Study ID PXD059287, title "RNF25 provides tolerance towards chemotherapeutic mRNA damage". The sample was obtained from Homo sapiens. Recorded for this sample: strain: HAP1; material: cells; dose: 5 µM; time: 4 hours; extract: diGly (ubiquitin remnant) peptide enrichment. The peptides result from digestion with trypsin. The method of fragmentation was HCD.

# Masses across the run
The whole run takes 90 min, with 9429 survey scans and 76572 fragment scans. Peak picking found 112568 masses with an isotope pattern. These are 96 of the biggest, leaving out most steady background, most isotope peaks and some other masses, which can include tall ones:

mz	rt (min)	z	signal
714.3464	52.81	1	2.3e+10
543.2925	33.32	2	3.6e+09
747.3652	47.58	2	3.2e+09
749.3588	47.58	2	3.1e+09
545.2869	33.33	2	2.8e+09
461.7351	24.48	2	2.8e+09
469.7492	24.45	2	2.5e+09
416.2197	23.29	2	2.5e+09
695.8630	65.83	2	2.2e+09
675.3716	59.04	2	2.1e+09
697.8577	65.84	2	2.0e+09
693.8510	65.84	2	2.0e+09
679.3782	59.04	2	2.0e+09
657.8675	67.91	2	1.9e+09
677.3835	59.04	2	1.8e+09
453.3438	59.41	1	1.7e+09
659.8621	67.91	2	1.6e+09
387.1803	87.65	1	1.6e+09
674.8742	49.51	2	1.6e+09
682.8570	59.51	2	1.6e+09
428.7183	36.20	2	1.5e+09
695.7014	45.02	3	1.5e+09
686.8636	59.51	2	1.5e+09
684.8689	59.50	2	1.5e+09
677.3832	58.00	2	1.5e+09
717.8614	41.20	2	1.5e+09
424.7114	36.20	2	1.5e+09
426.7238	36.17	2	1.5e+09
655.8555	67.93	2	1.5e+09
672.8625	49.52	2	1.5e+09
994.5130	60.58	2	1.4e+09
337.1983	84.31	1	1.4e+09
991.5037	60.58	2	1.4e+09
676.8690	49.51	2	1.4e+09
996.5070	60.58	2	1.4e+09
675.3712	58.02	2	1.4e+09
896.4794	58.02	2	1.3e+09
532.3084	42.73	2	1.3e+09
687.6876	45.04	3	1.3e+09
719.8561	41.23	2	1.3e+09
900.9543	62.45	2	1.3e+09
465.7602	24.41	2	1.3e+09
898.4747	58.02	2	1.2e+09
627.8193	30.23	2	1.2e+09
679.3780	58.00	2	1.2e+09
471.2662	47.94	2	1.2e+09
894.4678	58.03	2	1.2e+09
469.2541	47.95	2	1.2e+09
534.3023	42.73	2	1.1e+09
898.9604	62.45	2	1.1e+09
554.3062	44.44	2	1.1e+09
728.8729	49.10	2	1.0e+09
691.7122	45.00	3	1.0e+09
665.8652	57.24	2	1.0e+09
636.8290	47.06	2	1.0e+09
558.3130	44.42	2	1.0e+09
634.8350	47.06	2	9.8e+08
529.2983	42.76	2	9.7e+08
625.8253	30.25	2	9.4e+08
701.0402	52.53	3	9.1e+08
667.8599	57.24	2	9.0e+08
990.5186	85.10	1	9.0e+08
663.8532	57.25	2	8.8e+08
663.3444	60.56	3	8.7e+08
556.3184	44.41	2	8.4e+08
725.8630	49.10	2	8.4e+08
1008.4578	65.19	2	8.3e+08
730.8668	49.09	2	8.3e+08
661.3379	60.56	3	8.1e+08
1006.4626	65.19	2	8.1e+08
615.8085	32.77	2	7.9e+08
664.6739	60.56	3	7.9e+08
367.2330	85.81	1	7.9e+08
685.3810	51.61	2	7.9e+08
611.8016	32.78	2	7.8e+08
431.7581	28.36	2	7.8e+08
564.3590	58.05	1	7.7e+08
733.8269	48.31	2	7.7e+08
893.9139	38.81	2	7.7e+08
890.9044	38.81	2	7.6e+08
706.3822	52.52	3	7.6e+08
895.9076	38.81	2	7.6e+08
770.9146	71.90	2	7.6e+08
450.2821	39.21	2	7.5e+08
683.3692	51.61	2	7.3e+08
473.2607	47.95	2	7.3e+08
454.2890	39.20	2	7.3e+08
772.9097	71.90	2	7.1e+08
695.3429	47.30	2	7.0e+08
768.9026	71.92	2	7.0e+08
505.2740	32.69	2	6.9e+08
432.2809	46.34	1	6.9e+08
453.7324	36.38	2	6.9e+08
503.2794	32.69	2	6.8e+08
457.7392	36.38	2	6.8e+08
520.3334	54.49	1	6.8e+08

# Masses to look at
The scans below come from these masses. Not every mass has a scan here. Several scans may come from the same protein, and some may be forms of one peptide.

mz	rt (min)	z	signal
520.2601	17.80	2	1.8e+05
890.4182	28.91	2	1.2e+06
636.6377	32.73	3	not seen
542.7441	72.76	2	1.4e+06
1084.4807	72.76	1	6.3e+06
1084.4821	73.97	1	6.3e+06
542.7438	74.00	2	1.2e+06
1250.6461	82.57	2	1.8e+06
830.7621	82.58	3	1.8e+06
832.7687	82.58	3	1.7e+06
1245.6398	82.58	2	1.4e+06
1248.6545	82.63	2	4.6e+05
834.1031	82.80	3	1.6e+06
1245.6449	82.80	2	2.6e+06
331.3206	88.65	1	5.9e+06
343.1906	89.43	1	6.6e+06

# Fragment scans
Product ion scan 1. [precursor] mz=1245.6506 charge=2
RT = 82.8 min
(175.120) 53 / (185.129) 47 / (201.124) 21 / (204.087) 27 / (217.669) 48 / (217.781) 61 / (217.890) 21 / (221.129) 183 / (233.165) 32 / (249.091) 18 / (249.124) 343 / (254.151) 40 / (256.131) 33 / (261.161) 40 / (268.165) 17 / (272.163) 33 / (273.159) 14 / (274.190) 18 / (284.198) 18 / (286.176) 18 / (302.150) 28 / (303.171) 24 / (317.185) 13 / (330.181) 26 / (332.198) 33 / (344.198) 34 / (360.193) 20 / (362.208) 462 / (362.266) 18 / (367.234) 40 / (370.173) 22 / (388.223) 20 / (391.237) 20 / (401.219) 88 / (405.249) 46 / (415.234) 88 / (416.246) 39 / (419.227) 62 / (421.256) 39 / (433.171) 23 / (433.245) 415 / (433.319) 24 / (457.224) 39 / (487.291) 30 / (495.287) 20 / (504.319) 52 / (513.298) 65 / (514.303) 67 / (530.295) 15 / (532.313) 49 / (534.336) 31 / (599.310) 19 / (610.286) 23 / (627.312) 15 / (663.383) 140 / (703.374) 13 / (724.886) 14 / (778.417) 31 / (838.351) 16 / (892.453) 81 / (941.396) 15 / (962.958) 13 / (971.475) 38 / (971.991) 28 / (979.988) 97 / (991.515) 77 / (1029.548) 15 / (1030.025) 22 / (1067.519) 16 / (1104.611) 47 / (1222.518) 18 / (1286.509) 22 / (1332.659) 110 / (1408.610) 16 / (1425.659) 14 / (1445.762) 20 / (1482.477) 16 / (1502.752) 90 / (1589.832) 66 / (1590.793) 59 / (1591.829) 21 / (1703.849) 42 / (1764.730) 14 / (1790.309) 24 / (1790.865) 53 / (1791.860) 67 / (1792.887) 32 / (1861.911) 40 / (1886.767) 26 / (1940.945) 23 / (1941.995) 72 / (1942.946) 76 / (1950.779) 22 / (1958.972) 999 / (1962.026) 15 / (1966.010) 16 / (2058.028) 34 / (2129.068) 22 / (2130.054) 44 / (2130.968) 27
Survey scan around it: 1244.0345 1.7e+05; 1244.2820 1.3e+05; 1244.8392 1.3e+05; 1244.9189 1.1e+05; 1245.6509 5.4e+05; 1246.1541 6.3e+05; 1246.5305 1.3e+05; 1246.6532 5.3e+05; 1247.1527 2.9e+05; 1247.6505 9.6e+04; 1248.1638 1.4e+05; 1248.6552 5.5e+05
Peak labels:
mz,ion
175.12,y1 +R
274.19,y2 +V
421.26,y3 +F
534.34,y4 +L
663.38,y5 +E
778.42,y6 +D
892.45,y7 +N
991.52,y8 +V
1104.61,y9 +I
1332.66,y10 +C[+125.0477]
1445.76,y11 +L
1502.75,y12 +G
1703.85,y14 +NS
1790.87,y15 +S
1861.91,y16 +A
1958.97,y17 +P
979.99,y17(2+)
2058.03,y18 +V
2129.07,y19 +A
249.12,b2 +TF
362.21,b3 +I
433.25,b4 +A
532.31,b5 +V
1940.95,y17-H2O
344.20,b3-H2O
415.23,b4-H2O
514.30,b5-H2O
971.48,b10-NH3
221.13,a2
405.25,a4
504.32,a5
185.13,int. IA
233.17,int. FI-CO
256.13,int. PAS
261.16,int. FI
268.17,int. AVP
284.20,int. IAV
332.20,int. FIA
370.17,int. PASN
1791.86,y15 isotope
2130.05,y19 isotope
First choice: TFIAVPASNSGLC[+125.0477]IVNDELFVR
Posterior probability: 90%
Source protein: Nuclear RNA export factor 1 (NXF1, Q9UBU9)

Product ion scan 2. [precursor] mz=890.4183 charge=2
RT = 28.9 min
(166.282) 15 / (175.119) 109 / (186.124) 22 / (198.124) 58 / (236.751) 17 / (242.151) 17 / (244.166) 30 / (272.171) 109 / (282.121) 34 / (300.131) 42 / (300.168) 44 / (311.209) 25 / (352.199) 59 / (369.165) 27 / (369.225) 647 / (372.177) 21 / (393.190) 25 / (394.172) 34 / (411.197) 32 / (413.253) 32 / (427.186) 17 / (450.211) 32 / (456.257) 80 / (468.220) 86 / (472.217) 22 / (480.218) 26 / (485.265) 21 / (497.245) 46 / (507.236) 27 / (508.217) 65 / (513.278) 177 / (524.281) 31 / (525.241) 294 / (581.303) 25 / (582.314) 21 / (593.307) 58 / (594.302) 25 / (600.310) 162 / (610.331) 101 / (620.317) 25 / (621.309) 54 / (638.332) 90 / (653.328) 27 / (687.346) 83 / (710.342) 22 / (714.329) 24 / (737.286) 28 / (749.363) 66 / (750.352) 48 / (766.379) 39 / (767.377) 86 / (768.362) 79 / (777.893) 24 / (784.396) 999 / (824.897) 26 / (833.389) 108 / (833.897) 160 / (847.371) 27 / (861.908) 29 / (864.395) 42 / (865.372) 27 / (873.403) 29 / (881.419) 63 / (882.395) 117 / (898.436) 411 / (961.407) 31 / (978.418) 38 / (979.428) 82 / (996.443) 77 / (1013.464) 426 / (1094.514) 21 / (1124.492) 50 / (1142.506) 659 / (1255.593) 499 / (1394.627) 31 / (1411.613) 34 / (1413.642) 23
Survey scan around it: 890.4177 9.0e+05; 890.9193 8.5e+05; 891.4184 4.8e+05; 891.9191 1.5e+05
Peak labels:
mz,ion
175.12,y1 +R
272.17,y2 +P
369.23,y3 +P
456.26,y4 +S
513.28,y5 +G
600.31,y6 +S
687.35,y7 +S
784.40,y8 +P
898.44,y9 +N
1013.46,y10 +D
507.24,y10(2+)
1142.51,y11 +E
1255.59,y12 +L
749.36,y13(2+) +K(gg)
525.24,b4
638.33,b5 +L
767.38,b6 +E
882.40,b7 +D
996.44,b8 +N
1411.61,b13
352.20,y3-NH3
766.38,y8-H2O
1124.49,y11-H2O
508.22,b4-NH3
620.32,b5-H2O
865.37,b7-NH3
978.42,b8-H2O
497.25,a4
610.33,a5
881.42,prec-H2O(2+)
300.17,int. GK(gg)
413.25,int. GK(gg)L
First choice: (pyro)-QNGK(gg)LEDNPSSGSPPR
Posterior probability: 99%
Source protein: CTD small phosphatase-like protein 2 (CTDSPL2, Q05D32)

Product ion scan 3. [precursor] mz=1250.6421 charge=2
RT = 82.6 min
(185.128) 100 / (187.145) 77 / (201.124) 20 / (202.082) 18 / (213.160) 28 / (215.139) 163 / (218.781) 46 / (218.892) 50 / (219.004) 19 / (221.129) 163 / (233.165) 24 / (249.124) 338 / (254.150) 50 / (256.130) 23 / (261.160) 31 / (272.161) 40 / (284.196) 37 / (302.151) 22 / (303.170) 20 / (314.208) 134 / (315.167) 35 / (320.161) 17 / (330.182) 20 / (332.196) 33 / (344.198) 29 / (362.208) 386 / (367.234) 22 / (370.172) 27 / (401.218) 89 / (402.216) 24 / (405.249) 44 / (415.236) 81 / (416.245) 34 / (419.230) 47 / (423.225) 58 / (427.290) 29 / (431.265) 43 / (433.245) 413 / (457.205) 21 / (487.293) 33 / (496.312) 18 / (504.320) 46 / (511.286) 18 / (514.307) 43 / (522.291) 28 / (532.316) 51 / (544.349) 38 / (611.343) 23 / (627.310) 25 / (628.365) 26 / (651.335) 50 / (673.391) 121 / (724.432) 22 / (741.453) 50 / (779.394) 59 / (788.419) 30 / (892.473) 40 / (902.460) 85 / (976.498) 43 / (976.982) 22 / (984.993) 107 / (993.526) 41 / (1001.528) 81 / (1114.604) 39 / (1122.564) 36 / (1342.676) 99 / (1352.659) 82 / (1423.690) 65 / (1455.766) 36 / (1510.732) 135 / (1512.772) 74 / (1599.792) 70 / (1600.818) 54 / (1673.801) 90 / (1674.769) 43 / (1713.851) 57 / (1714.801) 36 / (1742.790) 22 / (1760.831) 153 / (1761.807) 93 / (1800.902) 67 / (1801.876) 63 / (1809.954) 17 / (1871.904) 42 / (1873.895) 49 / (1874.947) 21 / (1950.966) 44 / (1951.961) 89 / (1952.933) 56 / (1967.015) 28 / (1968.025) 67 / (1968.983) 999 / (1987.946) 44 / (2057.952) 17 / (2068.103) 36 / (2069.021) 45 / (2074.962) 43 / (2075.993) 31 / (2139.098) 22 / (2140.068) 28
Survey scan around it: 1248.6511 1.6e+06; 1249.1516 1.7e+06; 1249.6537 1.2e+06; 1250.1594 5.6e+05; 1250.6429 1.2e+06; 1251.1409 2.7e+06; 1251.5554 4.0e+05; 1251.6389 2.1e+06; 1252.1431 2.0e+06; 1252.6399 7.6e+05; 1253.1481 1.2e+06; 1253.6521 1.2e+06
Relative to scan 1, the neutral mass is about 9.98 Da heavier. The peaks in common include that scan's b2, b3, b4 and b5. Shifted by that mass: that scan's y9 to 1114.60, y11 to 1455.77, y14 to 1713.85, y16 to 1871.90, y17 to 1968.98.
Peak labels:
mz,ion
185.13,y1 +R[+10.0083]
284.20,y2 +V
431.27,y3 +F
544.35,y4 +L
673.39,y5 +E
788.42,y6 +D
902.46,y7 +N
1001.53,y8 +V
1114.60,y9 +I
1342.68,y10 +C[+125.0477]
1455.77,y11 +L
1512.77,y12 +G
1599.79,y13 +S
1713.85,y14 +N
1800.90,y15 +S
1871.90,y16 +A
1968.98,y17 +P
984.99,y17(2+)
2139.10,y19 +AV
249.12,b2 +TF
362.21,b3 +I
433.25,b4 +A
532.32,b5 +V
1950.97,y17-H2O
1951.96,y17-NH3
344.20,b3-H2O
415.24,b4-H2O
514.31,b5-H2O
221.13,a2
405.25,a4
504.32,a5
202.08,int. SN
213.16,int. IV
233.17,int. FI-CO
256.13,int. PAS
261.16,int. FI
332.20,int. FIA
370.17,int. PASN
457.21,int. PASNS
First choice: TFIAVPASNSGLC[+125.0477]IVNDELFVR[+10.0083]
Posterior probability: 90%
Source protein: Nuclear RNA export factor 1 (NXF1, Q9UBU9)

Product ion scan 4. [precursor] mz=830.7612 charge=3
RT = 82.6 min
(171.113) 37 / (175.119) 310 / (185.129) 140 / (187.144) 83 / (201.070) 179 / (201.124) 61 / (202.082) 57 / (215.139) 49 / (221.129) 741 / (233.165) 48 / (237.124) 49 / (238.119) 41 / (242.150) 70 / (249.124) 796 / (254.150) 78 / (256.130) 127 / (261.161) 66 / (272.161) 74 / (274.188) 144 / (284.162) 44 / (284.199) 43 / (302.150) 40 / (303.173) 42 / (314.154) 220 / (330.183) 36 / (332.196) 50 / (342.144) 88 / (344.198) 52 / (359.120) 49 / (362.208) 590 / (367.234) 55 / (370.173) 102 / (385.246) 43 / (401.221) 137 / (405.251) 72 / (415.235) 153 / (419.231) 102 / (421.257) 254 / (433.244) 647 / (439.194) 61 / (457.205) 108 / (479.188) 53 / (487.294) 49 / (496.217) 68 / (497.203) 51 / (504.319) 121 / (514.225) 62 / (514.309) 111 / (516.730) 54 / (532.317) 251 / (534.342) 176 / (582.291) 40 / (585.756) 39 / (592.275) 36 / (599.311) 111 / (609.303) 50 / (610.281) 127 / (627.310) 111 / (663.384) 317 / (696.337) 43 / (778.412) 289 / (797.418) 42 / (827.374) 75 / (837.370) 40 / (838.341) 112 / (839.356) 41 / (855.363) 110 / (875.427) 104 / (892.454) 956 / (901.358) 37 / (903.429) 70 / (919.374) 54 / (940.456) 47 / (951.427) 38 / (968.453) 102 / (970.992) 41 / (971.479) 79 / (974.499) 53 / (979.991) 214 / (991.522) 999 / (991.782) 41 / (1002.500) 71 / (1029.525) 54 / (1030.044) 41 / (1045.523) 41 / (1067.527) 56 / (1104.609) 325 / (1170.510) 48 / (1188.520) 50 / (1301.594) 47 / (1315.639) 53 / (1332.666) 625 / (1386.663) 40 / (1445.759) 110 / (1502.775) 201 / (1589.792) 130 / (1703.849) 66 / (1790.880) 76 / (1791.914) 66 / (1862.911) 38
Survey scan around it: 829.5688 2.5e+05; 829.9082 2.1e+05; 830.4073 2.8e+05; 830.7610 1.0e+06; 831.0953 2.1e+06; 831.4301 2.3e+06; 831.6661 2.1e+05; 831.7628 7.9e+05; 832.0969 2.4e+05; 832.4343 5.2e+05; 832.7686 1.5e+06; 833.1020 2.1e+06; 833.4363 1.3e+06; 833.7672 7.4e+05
The same neutral mass as scan 1, in a different charge state and at about the same time. Shared peaks include scan 1's y8, y9, y10, y11, y12, y14, y15 and y17(2+).
Peak labels:
mz,ion
175.12,y1 +R
274.19,y2 +V
421.26,y3 +F
534.34,y4 +L
663.38,y5 +E
332.20,y5(2+)
778.41,y6 +D
892.45,y7 +N
991.52,y8 +V
1104.61,y9 +I
1332.67,y10 +C[+125.0477]
1445.76,y11 +L
1502.78,y12 +G
1589.79,y13 +S
1703.85,y14 +N
1790.88,y15 +S
979.99,y17(2+) +PA
1029.53,y18(2+) +V
249.12,b2 +TF
362.21,b3 +I
433.24,b4 +A
532.32,b5 +V
1386.66,b13
875.43,y7-NH3
974.50,y8-NH3
1315.64,y10-NH3
970.99,y17-H2O(2+)
344.20,b3-H2O
415.24,b4-H2O
514.31,b5-H2O
971.48,b10-NH3
221.13,a2
405.25,a4
504.32,a5
171.11,int. AV
185.13,int. IA
202.08,int. SN
233.17,int. FI-CO
238.12,int. PAS-H2O
256.13,int. PAS
261.16,int. FI
284.20,int. IAV
359.12,int. NDE
370.17,int. PASN
457.21,int. PASNS
514.23,int. PASNSG
First choice: TFIAVPASNSGLC[+125.0477]IVNDELFVR
Posterior probability: 90%
Source protein: Nuclear RNA export factor 1 (NXF1, Q9UBU9)

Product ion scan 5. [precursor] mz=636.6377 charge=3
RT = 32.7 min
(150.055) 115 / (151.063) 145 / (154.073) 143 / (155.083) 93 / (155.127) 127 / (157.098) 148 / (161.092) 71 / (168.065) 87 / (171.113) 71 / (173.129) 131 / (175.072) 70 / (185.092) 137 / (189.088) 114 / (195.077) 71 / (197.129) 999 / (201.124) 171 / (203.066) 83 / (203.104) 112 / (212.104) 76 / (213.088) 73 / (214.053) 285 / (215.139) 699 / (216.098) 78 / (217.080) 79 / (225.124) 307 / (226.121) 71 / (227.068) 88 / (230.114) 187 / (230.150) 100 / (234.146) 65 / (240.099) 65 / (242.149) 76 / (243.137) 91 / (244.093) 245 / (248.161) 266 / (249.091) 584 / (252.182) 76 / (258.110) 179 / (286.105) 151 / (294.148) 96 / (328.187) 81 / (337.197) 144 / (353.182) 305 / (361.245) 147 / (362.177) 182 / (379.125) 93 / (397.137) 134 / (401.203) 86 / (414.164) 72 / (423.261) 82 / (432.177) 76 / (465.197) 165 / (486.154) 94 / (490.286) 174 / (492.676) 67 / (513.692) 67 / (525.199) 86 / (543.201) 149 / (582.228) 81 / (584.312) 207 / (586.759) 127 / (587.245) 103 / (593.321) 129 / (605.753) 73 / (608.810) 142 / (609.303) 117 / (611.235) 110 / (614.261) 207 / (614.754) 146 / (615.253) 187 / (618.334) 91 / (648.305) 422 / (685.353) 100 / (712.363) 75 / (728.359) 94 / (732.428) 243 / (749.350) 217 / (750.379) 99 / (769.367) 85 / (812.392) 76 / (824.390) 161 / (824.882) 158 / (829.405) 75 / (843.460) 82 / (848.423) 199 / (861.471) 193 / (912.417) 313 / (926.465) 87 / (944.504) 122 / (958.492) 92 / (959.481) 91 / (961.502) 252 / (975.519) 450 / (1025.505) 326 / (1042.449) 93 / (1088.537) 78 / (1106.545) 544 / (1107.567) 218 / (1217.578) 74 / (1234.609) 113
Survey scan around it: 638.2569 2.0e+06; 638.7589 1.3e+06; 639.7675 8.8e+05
Peak labels:
mz,ion
248.16,y2 +TK
361.25,y3 +L
490.29,y4 +E
732.43,y5 +K(gg)
861.47,y6 +E
975.52,y7 +N
1106.55,y8 +M
1234.61,y9 +Q
769.37,y12(2+) +DST
243.14,b2 +EL
230.15,y2-H2O
843.46,y6-H2O
958.49,y7-NH3
1088.54,y8-H2O
1217.58,y9-NH3
608.81,y9-H2O(2+)
609.30,y9-NH3(2+)
824.39,y13-H2O(2+)
824.88,y13-NH3(2+)
225.12,b2-H2O
353.18,b3-H2O
215.14,a2
432.18,int. QDST
First choice: ELQDSTQMNEK(gg)ELTK
Posterior probability: 99%
Source protein: Cullin-2 (CUL2, Q13617)
Likely interfering peptide: TM(ox)LYTPQEM(ox)K/2 at m/z 637.30, with b2 249.09, y2 294.15, b3 362.18, y5 648.31, y6 749.35, y7 912.42, y8 1025.51

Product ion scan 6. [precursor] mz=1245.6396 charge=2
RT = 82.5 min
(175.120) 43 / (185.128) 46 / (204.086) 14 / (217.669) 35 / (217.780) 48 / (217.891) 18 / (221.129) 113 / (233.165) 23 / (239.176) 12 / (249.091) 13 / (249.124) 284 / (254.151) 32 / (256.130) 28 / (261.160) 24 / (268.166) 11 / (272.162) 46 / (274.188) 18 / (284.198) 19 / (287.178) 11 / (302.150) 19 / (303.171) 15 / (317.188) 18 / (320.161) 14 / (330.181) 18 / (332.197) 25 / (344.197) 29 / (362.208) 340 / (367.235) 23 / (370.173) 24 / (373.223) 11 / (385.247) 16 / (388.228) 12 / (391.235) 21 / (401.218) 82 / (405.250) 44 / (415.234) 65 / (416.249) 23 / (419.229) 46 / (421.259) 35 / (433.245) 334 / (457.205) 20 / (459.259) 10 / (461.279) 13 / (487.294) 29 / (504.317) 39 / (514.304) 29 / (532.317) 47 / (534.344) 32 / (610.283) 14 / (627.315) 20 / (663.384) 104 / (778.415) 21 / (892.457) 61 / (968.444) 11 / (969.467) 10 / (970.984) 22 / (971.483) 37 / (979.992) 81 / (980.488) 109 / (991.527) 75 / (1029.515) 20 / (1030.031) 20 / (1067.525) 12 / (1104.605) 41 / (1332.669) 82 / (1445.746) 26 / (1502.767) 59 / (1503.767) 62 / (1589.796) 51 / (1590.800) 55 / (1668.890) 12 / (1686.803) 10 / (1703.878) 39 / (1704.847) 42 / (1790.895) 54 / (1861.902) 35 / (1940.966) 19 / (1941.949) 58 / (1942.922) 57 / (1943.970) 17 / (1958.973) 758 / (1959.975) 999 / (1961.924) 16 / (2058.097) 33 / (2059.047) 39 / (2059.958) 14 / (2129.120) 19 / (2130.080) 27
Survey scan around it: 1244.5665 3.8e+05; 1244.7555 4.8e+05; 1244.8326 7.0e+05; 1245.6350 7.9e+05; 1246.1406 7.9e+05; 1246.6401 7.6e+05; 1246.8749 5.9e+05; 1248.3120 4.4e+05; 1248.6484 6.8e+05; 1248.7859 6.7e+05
Same neutral mass as scan 4, at another charge and at about the same time. Shared peaks include that scan's y9, y10, y11, y12, y13, y15, y17(2+) and y18(2+).
Peak labels:
mz,ion
175.12,y1 +R
274.19,y2 +V
421.26,y3 +F
534.34,y4 +L
663.38,y5 +E
778.42,y6 +D
892.46,y7 +N
991.53,y8 +V
1104.61,y9 +I
1332.67,y10 +C[+125.0477]
1445.75,y11 +L
1502.77,y12 +G
1589.80,y13 +S
1790.90,y15 +SN
1861.90,y16 +A
1958.97,y17 +P
979.99,y17(2+)
1029.52,y18(2+) +V
249.12,b2 +TF
362.21,b3 +I
433.25,b4 +A
532.32,b5 +V
1686.80,y14-NH3
1940.97,y17-H2O
1941.95,y17-NH3
970.98,y17-H2O(2+)
344.20,b3-H2O
415.23,b4-H2O
514.30,b5-H2O
971.48,b10-NH3
221.13,a2
405.25,a4
504.32,a5
185.13,int. IA
233.17,int. FI-CO
256.13,int. PAS
261.16,int. FI
268.17,int. AVP
284.20,int. IAV
332.20,int. FIA
370.17,int. PASN
457.21,int. PASNS
980.49,y17(2+) isotope
1503.77,y12 isotope
1590.80,y13 isotope
1959.98,y17 isotope
First choice: TFIAVPASNSGLC[+125.0477]IVNDELFVR
Posterior probability: 90%
Source protein: Nuclear RNA export factor 1 (NXF1, Q9UBU9)

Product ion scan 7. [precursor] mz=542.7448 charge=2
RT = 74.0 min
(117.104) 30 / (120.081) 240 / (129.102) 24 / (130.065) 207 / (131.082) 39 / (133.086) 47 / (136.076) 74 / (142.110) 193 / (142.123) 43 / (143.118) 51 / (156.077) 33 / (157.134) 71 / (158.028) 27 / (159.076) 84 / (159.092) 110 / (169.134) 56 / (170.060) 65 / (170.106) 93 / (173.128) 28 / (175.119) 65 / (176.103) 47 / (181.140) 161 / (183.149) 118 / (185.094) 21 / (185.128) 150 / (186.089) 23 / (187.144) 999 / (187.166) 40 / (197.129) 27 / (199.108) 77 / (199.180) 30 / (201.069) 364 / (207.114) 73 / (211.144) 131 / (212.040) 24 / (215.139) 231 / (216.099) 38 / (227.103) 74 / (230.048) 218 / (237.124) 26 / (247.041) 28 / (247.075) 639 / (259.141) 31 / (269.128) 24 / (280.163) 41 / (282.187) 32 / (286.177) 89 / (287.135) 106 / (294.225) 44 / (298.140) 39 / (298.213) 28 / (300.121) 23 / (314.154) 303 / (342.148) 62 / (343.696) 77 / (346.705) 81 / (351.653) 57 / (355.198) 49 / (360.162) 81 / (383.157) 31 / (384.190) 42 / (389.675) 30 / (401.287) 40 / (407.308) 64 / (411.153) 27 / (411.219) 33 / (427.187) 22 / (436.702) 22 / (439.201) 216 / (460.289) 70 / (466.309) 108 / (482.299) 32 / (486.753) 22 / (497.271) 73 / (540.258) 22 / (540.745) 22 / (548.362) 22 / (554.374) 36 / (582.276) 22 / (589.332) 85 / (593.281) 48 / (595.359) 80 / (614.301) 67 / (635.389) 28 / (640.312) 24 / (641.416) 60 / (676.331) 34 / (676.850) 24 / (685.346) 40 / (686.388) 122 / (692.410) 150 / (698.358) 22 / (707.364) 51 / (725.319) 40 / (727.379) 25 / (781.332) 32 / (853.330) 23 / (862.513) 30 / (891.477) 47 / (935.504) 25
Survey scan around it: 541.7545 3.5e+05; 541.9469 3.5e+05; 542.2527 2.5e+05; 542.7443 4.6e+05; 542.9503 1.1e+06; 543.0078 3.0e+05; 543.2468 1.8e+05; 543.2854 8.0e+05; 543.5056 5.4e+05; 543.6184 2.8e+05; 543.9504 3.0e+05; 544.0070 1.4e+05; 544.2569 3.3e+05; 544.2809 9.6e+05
Peak labels:
mz,ion
247.08,y1 +C[+125.0477]
360.16,y2 +I
159.08,b2 +TG
287.14,b3 +Q
384.19,b4 +P
497.27,b5 +L
342.15,y2-H2O
269.13,b3-H2O
131.08,a2
259.14,a3
First choice: TGQPLC[+125.0477]IC[+125.0477]
Posterior probability: 90%
Source protein: Histidine--tRNA ligase, cytoplasmic (HARS1, P12081)

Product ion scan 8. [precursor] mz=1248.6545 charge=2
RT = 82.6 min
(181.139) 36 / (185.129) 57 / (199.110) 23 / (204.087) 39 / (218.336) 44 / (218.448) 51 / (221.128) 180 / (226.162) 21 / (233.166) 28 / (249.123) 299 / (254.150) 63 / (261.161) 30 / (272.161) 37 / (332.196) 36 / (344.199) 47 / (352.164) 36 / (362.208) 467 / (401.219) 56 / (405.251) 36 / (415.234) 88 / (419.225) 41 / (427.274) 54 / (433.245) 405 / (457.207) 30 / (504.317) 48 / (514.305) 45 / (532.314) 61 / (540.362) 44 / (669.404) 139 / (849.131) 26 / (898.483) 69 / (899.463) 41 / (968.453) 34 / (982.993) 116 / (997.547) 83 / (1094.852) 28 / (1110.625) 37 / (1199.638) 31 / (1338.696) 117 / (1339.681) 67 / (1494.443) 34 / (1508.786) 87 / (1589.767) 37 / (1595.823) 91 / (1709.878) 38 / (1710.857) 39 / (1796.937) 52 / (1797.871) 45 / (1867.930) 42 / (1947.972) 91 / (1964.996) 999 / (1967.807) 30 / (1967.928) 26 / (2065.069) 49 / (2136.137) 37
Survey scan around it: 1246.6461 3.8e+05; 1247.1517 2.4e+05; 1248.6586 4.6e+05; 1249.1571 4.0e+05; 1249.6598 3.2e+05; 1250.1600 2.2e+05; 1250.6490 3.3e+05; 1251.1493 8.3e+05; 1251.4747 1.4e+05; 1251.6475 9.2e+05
Compared with scan 1, this peptide measures about 6.01 Da heavier. The peaks in common include that scan's b2, b3, b4 and b5. Shifted by that mass: that scan's y3 to 427.27, y5 to 669.40, y9 to 1110.63, y10 to 1338.70, y12 to 1508.79.
Peak labels:
mz,ion
181.14,y1 +R[+6.0201]
427.27,y3 +FV
540.36,y4 +L
669.40,y5 +E
898.48,y7 +ND
997.55,y8 +V
1110.63,y9 +I
1338.70,y10 +C[+125.0477]
1508.79,y12 +GL
1595.82,y13 +S
1709.88,y14 +N
1867.93,y16 +AS
1965.00,y17 +P
982.99,y17(2+)
249.12,b2 +TF
362.21,b3 +I
433.25,b4 +A
532.31,b5 +V
1947.97,y17-NH3
344.20,b3-H2O
415.23,b4-H2O
514.31,b5-H2O
221.13,a2
405.25,a4
504.32,a5
185.13,int. IA
233.17,int. FI-CO
261.16,int. FI
332.20,int. FIA
457.21,int. PASNS
First choice: TFIAVPASNSGLC[+125.0477]IVNDELFVR[+6.0201]
Posterior probability: 90%
Source protein: Nuclear RNA export factor 1 (NXF1, Q9UBU9)

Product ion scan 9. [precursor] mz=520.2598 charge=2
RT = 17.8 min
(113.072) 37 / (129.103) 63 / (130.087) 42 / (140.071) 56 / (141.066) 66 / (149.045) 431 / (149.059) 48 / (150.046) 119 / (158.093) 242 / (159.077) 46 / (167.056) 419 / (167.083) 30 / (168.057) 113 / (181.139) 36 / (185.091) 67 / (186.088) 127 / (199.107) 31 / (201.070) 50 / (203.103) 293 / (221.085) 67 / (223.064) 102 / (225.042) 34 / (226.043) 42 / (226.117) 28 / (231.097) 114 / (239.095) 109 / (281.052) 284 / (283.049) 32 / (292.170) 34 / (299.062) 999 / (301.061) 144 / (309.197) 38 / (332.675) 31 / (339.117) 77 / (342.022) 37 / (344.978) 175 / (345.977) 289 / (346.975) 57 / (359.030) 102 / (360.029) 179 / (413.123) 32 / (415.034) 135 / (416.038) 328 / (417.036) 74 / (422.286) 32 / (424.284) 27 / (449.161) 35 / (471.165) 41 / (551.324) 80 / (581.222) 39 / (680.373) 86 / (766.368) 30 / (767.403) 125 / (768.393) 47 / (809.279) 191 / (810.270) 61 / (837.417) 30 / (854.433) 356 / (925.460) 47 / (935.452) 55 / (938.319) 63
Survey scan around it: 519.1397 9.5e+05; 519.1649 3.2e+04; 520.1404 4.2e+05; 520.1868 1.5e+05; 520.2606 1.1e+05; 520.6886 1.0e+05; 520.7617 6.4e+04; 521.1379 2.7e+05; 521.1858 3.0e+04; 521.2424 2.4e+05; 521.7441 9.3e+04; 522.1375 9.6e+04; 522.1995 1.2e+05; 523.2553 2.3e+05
Peak labels:
mz,ion
181.14,y1 +R(+6)
309.20,y2 +Q
422.29,y3 +I
551.32,y4 +E
680.37,y5 +E
767.40,y6 +S
854.43,y7 +S
925.46,y8 +A
186.09,b2 +NA
292.17,y2-NH3
837.42,y7-NH3
158.09,a2
First choice: NASSEEIQR(+6)
Posterior probability: 99%
Source protein: Nuclear RNA export factor 1 (NXF1, Q9UBU9)

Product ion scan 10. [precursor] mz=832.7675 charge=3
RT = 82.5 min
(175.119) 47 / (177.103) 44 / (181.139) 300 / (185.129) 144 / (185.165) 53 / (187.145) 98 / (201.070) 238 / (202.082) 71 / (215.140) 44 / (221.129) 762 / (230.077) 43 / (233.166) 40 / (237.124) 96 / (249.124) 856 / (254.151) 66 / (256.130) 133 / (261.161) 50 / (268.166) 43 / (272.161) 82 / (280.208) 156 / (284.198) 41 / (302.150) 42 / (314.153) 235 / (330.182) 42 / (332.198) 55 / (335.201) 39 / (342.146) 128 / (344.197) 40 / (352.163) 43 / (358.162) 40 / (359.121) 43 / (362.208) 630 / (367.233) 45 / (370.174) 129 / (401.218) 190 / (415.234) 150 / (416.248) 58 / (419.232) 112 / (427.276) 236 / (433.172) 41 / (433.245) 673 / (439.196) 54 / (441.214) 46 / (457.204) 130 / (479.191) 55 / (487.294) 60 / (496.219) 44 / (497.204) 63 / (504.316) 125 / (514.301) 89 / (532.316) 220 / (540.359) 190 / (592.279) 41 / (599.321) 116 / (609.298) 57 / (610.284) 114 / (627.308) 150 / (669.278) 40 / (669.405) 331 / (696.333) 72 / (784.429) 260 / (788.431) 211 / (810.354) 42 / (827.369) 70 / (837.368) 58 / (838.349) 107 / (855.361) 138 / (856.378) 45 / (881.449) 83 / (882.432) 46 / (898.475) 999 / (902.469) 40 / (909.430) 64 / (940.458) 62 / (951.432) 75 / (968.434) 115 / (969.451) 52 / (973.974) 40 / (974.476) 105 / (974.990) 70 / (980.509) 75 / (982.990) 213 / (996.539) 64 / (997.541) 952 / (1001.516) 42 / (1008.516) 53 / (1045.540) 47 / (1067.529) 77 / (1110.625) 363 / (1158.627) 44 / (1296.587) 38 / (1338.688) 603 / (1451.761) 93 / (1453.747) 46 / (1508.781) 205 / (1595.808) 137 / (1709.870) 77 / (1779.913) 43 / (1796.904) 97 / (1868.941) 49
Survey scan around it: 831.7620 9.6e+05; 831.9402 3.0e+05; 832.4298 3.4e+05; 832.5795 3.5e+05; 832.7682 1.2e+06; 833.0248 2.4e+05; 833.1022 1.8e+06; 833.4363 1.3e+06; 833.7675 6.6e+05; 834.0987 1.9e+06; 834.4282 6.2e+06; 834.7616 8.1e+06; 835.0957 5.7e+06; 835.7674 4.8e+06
The same neutral mass as scan 8, in a different charge state and at about the same time. Recurring here: scan 8's y7, y8, y9, y10, y12, y13, y14 and y17(2+).
Peak labels:
mz,ion
181.14,y1 +R[+6.0201]
280.21,y2 +V
427.28,y3 +F
540.36,y4 +L
669.41,y5 +E
335.20,y5(2+)
784.43,y6 +D
898.48,y7 +N
997.54,y8 +V
1110.63,y9 +I
1338.69,y10 +C[+125.0477]
1451.76,y11 +L
1508.78,y12 +G
1595.81,y13 +S
1709.87,y14 +N
1796.90,y15 +S
982.99,y17(2+) +PA
249.12,b2 +TF
362.21,b3 +I
433.25,b4 +A
532.32,b5 +V
1045.54,b11
1158.63,b12 +L
881.45,y7-NH3
980.51,y8-NH3
973.97,y17-H2O(2+)
974.48,y17-NH3(2+)
344.20,b3-H2O
415.23,b4-H2O
514.30,b5-H2O
221.13,a2
504.32,a5
185.13,int. IA
202.08,int. SN
230.08,int. ND
233.17,int. FI-CO
256.13,int. PAS
261.16,int. FI
268.17,int. AVP
284.20,int. IAV
314.15,int. LC[+125.0477]-CO
332.20,int. FIA
342.15,int. LC[+125.0477]
358.16,int. DEL
359.12,int. NDE
370.17,int. PASN
441.21,int. C[+125.0477]IV
457.20,int. PASNS
First choice: TFIAVPASNSGLC[+125.0477]IVNDELFVR[+6.0201]
Posterior probability: 90%
Source protein: Nuclear RNA export factor 1 (NXF1, Q9UBU9)

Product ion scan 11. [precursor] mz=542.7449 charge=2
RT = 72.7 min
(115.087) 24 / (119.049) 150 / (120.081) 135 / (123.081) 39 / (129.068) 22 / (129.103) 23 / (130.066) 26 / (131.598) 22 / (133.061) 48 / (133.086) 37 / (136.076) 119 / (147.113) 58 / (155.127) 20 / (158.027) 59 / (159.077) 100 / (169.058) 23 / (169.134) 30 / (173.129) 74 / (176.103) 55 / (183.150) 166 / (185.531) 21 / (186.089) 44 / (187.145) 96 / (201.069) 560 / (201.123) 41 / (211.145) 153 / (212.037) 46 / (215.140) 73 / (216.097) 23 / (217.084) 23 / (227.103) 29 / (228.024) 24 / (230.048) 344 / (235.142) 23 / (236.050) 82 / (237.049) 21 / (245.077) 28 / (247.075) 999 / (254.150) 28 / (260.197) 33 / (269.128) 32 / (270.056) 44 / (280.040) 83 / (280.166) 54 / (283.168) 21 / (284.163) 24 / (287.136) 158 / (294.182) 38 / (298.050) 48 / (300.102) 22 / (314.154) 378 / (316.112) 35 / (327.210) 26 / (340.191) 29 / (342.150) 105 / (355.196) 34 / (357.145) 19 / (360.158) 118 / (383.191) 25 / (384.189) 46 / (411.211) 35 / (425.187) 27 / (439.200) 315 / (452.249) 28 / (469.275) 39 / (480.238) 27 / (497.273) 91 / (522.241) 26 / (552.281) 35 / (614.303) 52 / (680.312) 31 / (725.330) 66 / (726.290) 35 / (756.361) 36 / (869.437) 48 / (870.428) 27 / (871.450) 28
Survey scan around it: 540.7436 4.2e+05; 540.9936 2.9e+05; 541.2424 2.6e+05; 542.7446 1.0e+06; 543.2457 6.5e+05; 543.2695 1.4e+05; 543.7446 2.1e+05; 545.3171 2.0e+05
The same precursor as scan 7. Recurring here: that scan's b2, b3, b4, b5, y1 and y2.
Peak labels:
mz,ion
247.08,y1 +C[+125.0477]
360.16,y2 +I
159.08,b2 +TG
287.14,b3 +Q
384.19,b4 +P
497.27,b5 +L
725.33,b6 +C[+125.0477]
342.15,y2-H2O
269.13,b3-H2O
469.28,a5
439.20,int. PLC[+125.0477]
First choice: TGQPLC[+125.0477]IC[+125.0477]
Posterior probability: 90%
Source protein: Histidine--tRNA ligase, cytoplasmic (HARS1, P12081)

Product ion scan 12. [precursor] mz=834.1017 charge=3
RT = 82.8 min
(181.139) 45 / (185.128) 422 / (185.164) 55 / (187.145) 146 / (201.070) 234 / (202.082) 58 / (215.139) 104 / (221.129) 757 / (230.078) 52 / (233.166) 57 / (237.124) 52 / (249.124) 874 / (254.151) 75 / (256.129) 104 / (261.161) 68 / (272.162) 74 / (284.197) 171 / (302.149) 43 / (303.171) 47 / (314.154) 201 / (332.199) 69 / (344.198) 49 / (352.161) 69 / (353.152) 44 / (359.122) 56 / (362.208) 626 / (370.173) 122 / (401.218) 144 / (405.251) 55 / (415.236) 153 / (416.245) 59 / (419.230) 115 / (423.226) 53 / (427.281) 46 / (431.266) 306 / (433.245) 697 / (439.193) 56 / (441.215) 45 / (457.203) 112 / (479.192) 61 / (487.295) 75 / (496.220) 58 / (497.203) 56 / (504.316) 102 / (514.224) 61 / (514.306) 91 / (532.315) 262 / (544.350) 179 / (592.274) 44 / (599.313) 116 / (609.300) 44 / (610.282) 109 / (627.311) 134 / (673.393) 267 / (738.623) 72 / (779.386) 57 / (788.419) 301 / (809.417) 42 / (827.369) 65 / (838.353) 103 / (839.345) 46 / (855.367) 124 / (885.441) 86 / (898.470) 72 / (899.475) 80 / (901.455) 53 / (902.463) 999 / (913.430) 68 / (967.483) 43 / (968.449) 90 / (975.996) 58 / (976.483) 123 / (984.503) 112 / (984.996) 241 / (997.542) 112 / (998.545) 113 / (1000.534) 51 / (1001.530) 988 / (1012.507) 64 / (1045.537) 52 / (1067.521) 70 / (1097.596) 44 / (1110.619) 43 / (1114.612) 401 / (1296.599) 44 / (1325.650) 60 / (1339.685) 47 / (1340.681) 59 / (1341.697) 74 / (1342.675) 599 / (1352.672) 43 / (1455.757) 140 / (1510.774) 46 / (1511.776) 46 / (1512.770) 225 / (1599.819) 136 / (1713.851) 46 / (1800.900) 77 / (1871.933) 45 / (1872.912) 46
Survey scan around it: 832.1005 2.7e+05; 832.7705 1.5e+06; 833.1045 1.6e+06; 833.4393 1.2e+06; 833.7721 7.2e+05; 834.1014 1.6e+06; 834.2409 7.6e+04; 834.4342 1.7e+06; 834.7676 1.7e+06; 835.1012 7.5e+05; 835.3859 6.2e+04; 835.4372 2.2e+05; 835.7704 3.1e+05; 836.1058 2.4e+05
Same neutral mass as scan 3, in a different charge state and at about the same time. Shared peaks include that scan's y10, y11, y12, y13, y14, y15, y16 and y17(2+).
Peak labels:
mz,ion
185.13,y1 +R[+10.0083]
284.20,y2 +V
431.27,y3 +F
544.35,y4 +L
673.39,y5 +E
788.42,y6 +D
902.46,y7 +N
1001.53,y8 +V
1114.61,y9 +I
1342.68,y10 +C[+125.0477]
1455.76,y11 +L
1512.77,y12 +G
1599.82,y13 +S
1713.85,y14 +N
1800.90,y15 +S
1871.93,y16 +A
985.00,y17(2+) +P
249.12,b2 +TF
362.21,b3 +I
433.25,b4 +A
532.32,b5 +V
1045.54,b11
885.44,y7-NH3
984.50,y8-NH3
1097.60,y9-NH3
1325.65,y10-NH3
976.00,y17-H2O(2+)
976.48,y17-NH3(2+)
344.20,b3-H2O
415.24,b4-H2O
514.31,b5-H2O
221.13,a2
405.25,a4
202.08,int. SN
230.08,int. ND
233.17,int. FI-CO
256.13,int. PAS
261.16,int. FI
332.20,int. FIA
359.12,int. NDE
370.17,int. PASN
441.22,int. C[+125.0477]IV
457.20,int. PASNS
514.22,int. PASNSG
First choice: TFIAVPASNSGLC[+125.0477]IVNDELFVR[+10.0083]
Posterior probability: 90%
Source protein: Nuclear RNA export factor 1 (NXF1, Q9UBU9)

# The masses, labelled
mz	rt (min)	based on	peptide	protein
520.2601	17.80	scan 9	NASSEEIQR(+6)	NXF1
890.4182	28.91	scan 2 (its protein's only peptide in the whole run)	(pyro)-QNGK(gg)LEDNPSSGSPPR	CTDSPL2 (rests on one peptide)
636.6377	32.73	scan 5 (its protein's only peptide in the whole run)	ELQDSTQMNEK(gg)ELTK	CUL2 (rests on one peptide)
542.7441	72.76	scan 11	TGQPLC[+125.0477]IC[+125.0477]	HARS1
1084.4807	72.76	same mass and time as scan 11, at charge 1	TGQPLC[+125.0477]IC[+125.0477]	HARS1
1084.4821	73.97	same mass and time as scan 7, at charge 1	TGQPLC[+125.0477]IC[+125.0477]	HARS1
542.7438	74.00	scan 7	TGQPLC[+125.0477]IC[+125.0477]	HARS1
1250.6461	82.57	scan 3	TFIAVPASNSGLC[+125.0477]IVNDELFVR[+10.0083]	NXF1
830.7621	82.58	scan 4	TFIAVPASNSGLC[+125.0477]IVNDELFVR	NXF1
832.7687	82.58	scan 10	TFIAVPASNSGLC[+125.0477]IVNDELFVR[+6.0201]	NXF1
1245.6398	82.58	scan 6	TFIAVPASNSGLC[+125.0477]IVNDELFVR	NXF1
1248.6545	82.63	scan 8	TFIAVPASNSGLC[+125.0477]IVNDELFVR[+6.0201]	NXF1
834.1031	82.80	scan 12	TFIAVPASNSGLC[+125.0477]IVNDELFVR[+10.0083]	NXF1
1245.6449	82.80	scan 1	TFIAVPASNSGLC[+125.0477]IVNDELFVR	NXF1
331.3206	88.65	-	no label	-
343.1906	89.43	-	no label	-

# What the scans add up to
- Scans 1, 3, 4, 6, 8, 9, 10 and 12: 2 peptides of Nuclear RNA export factor 1 (NXF1, Q9UBU9). These scans cover residues 516-546 of its 619 residues.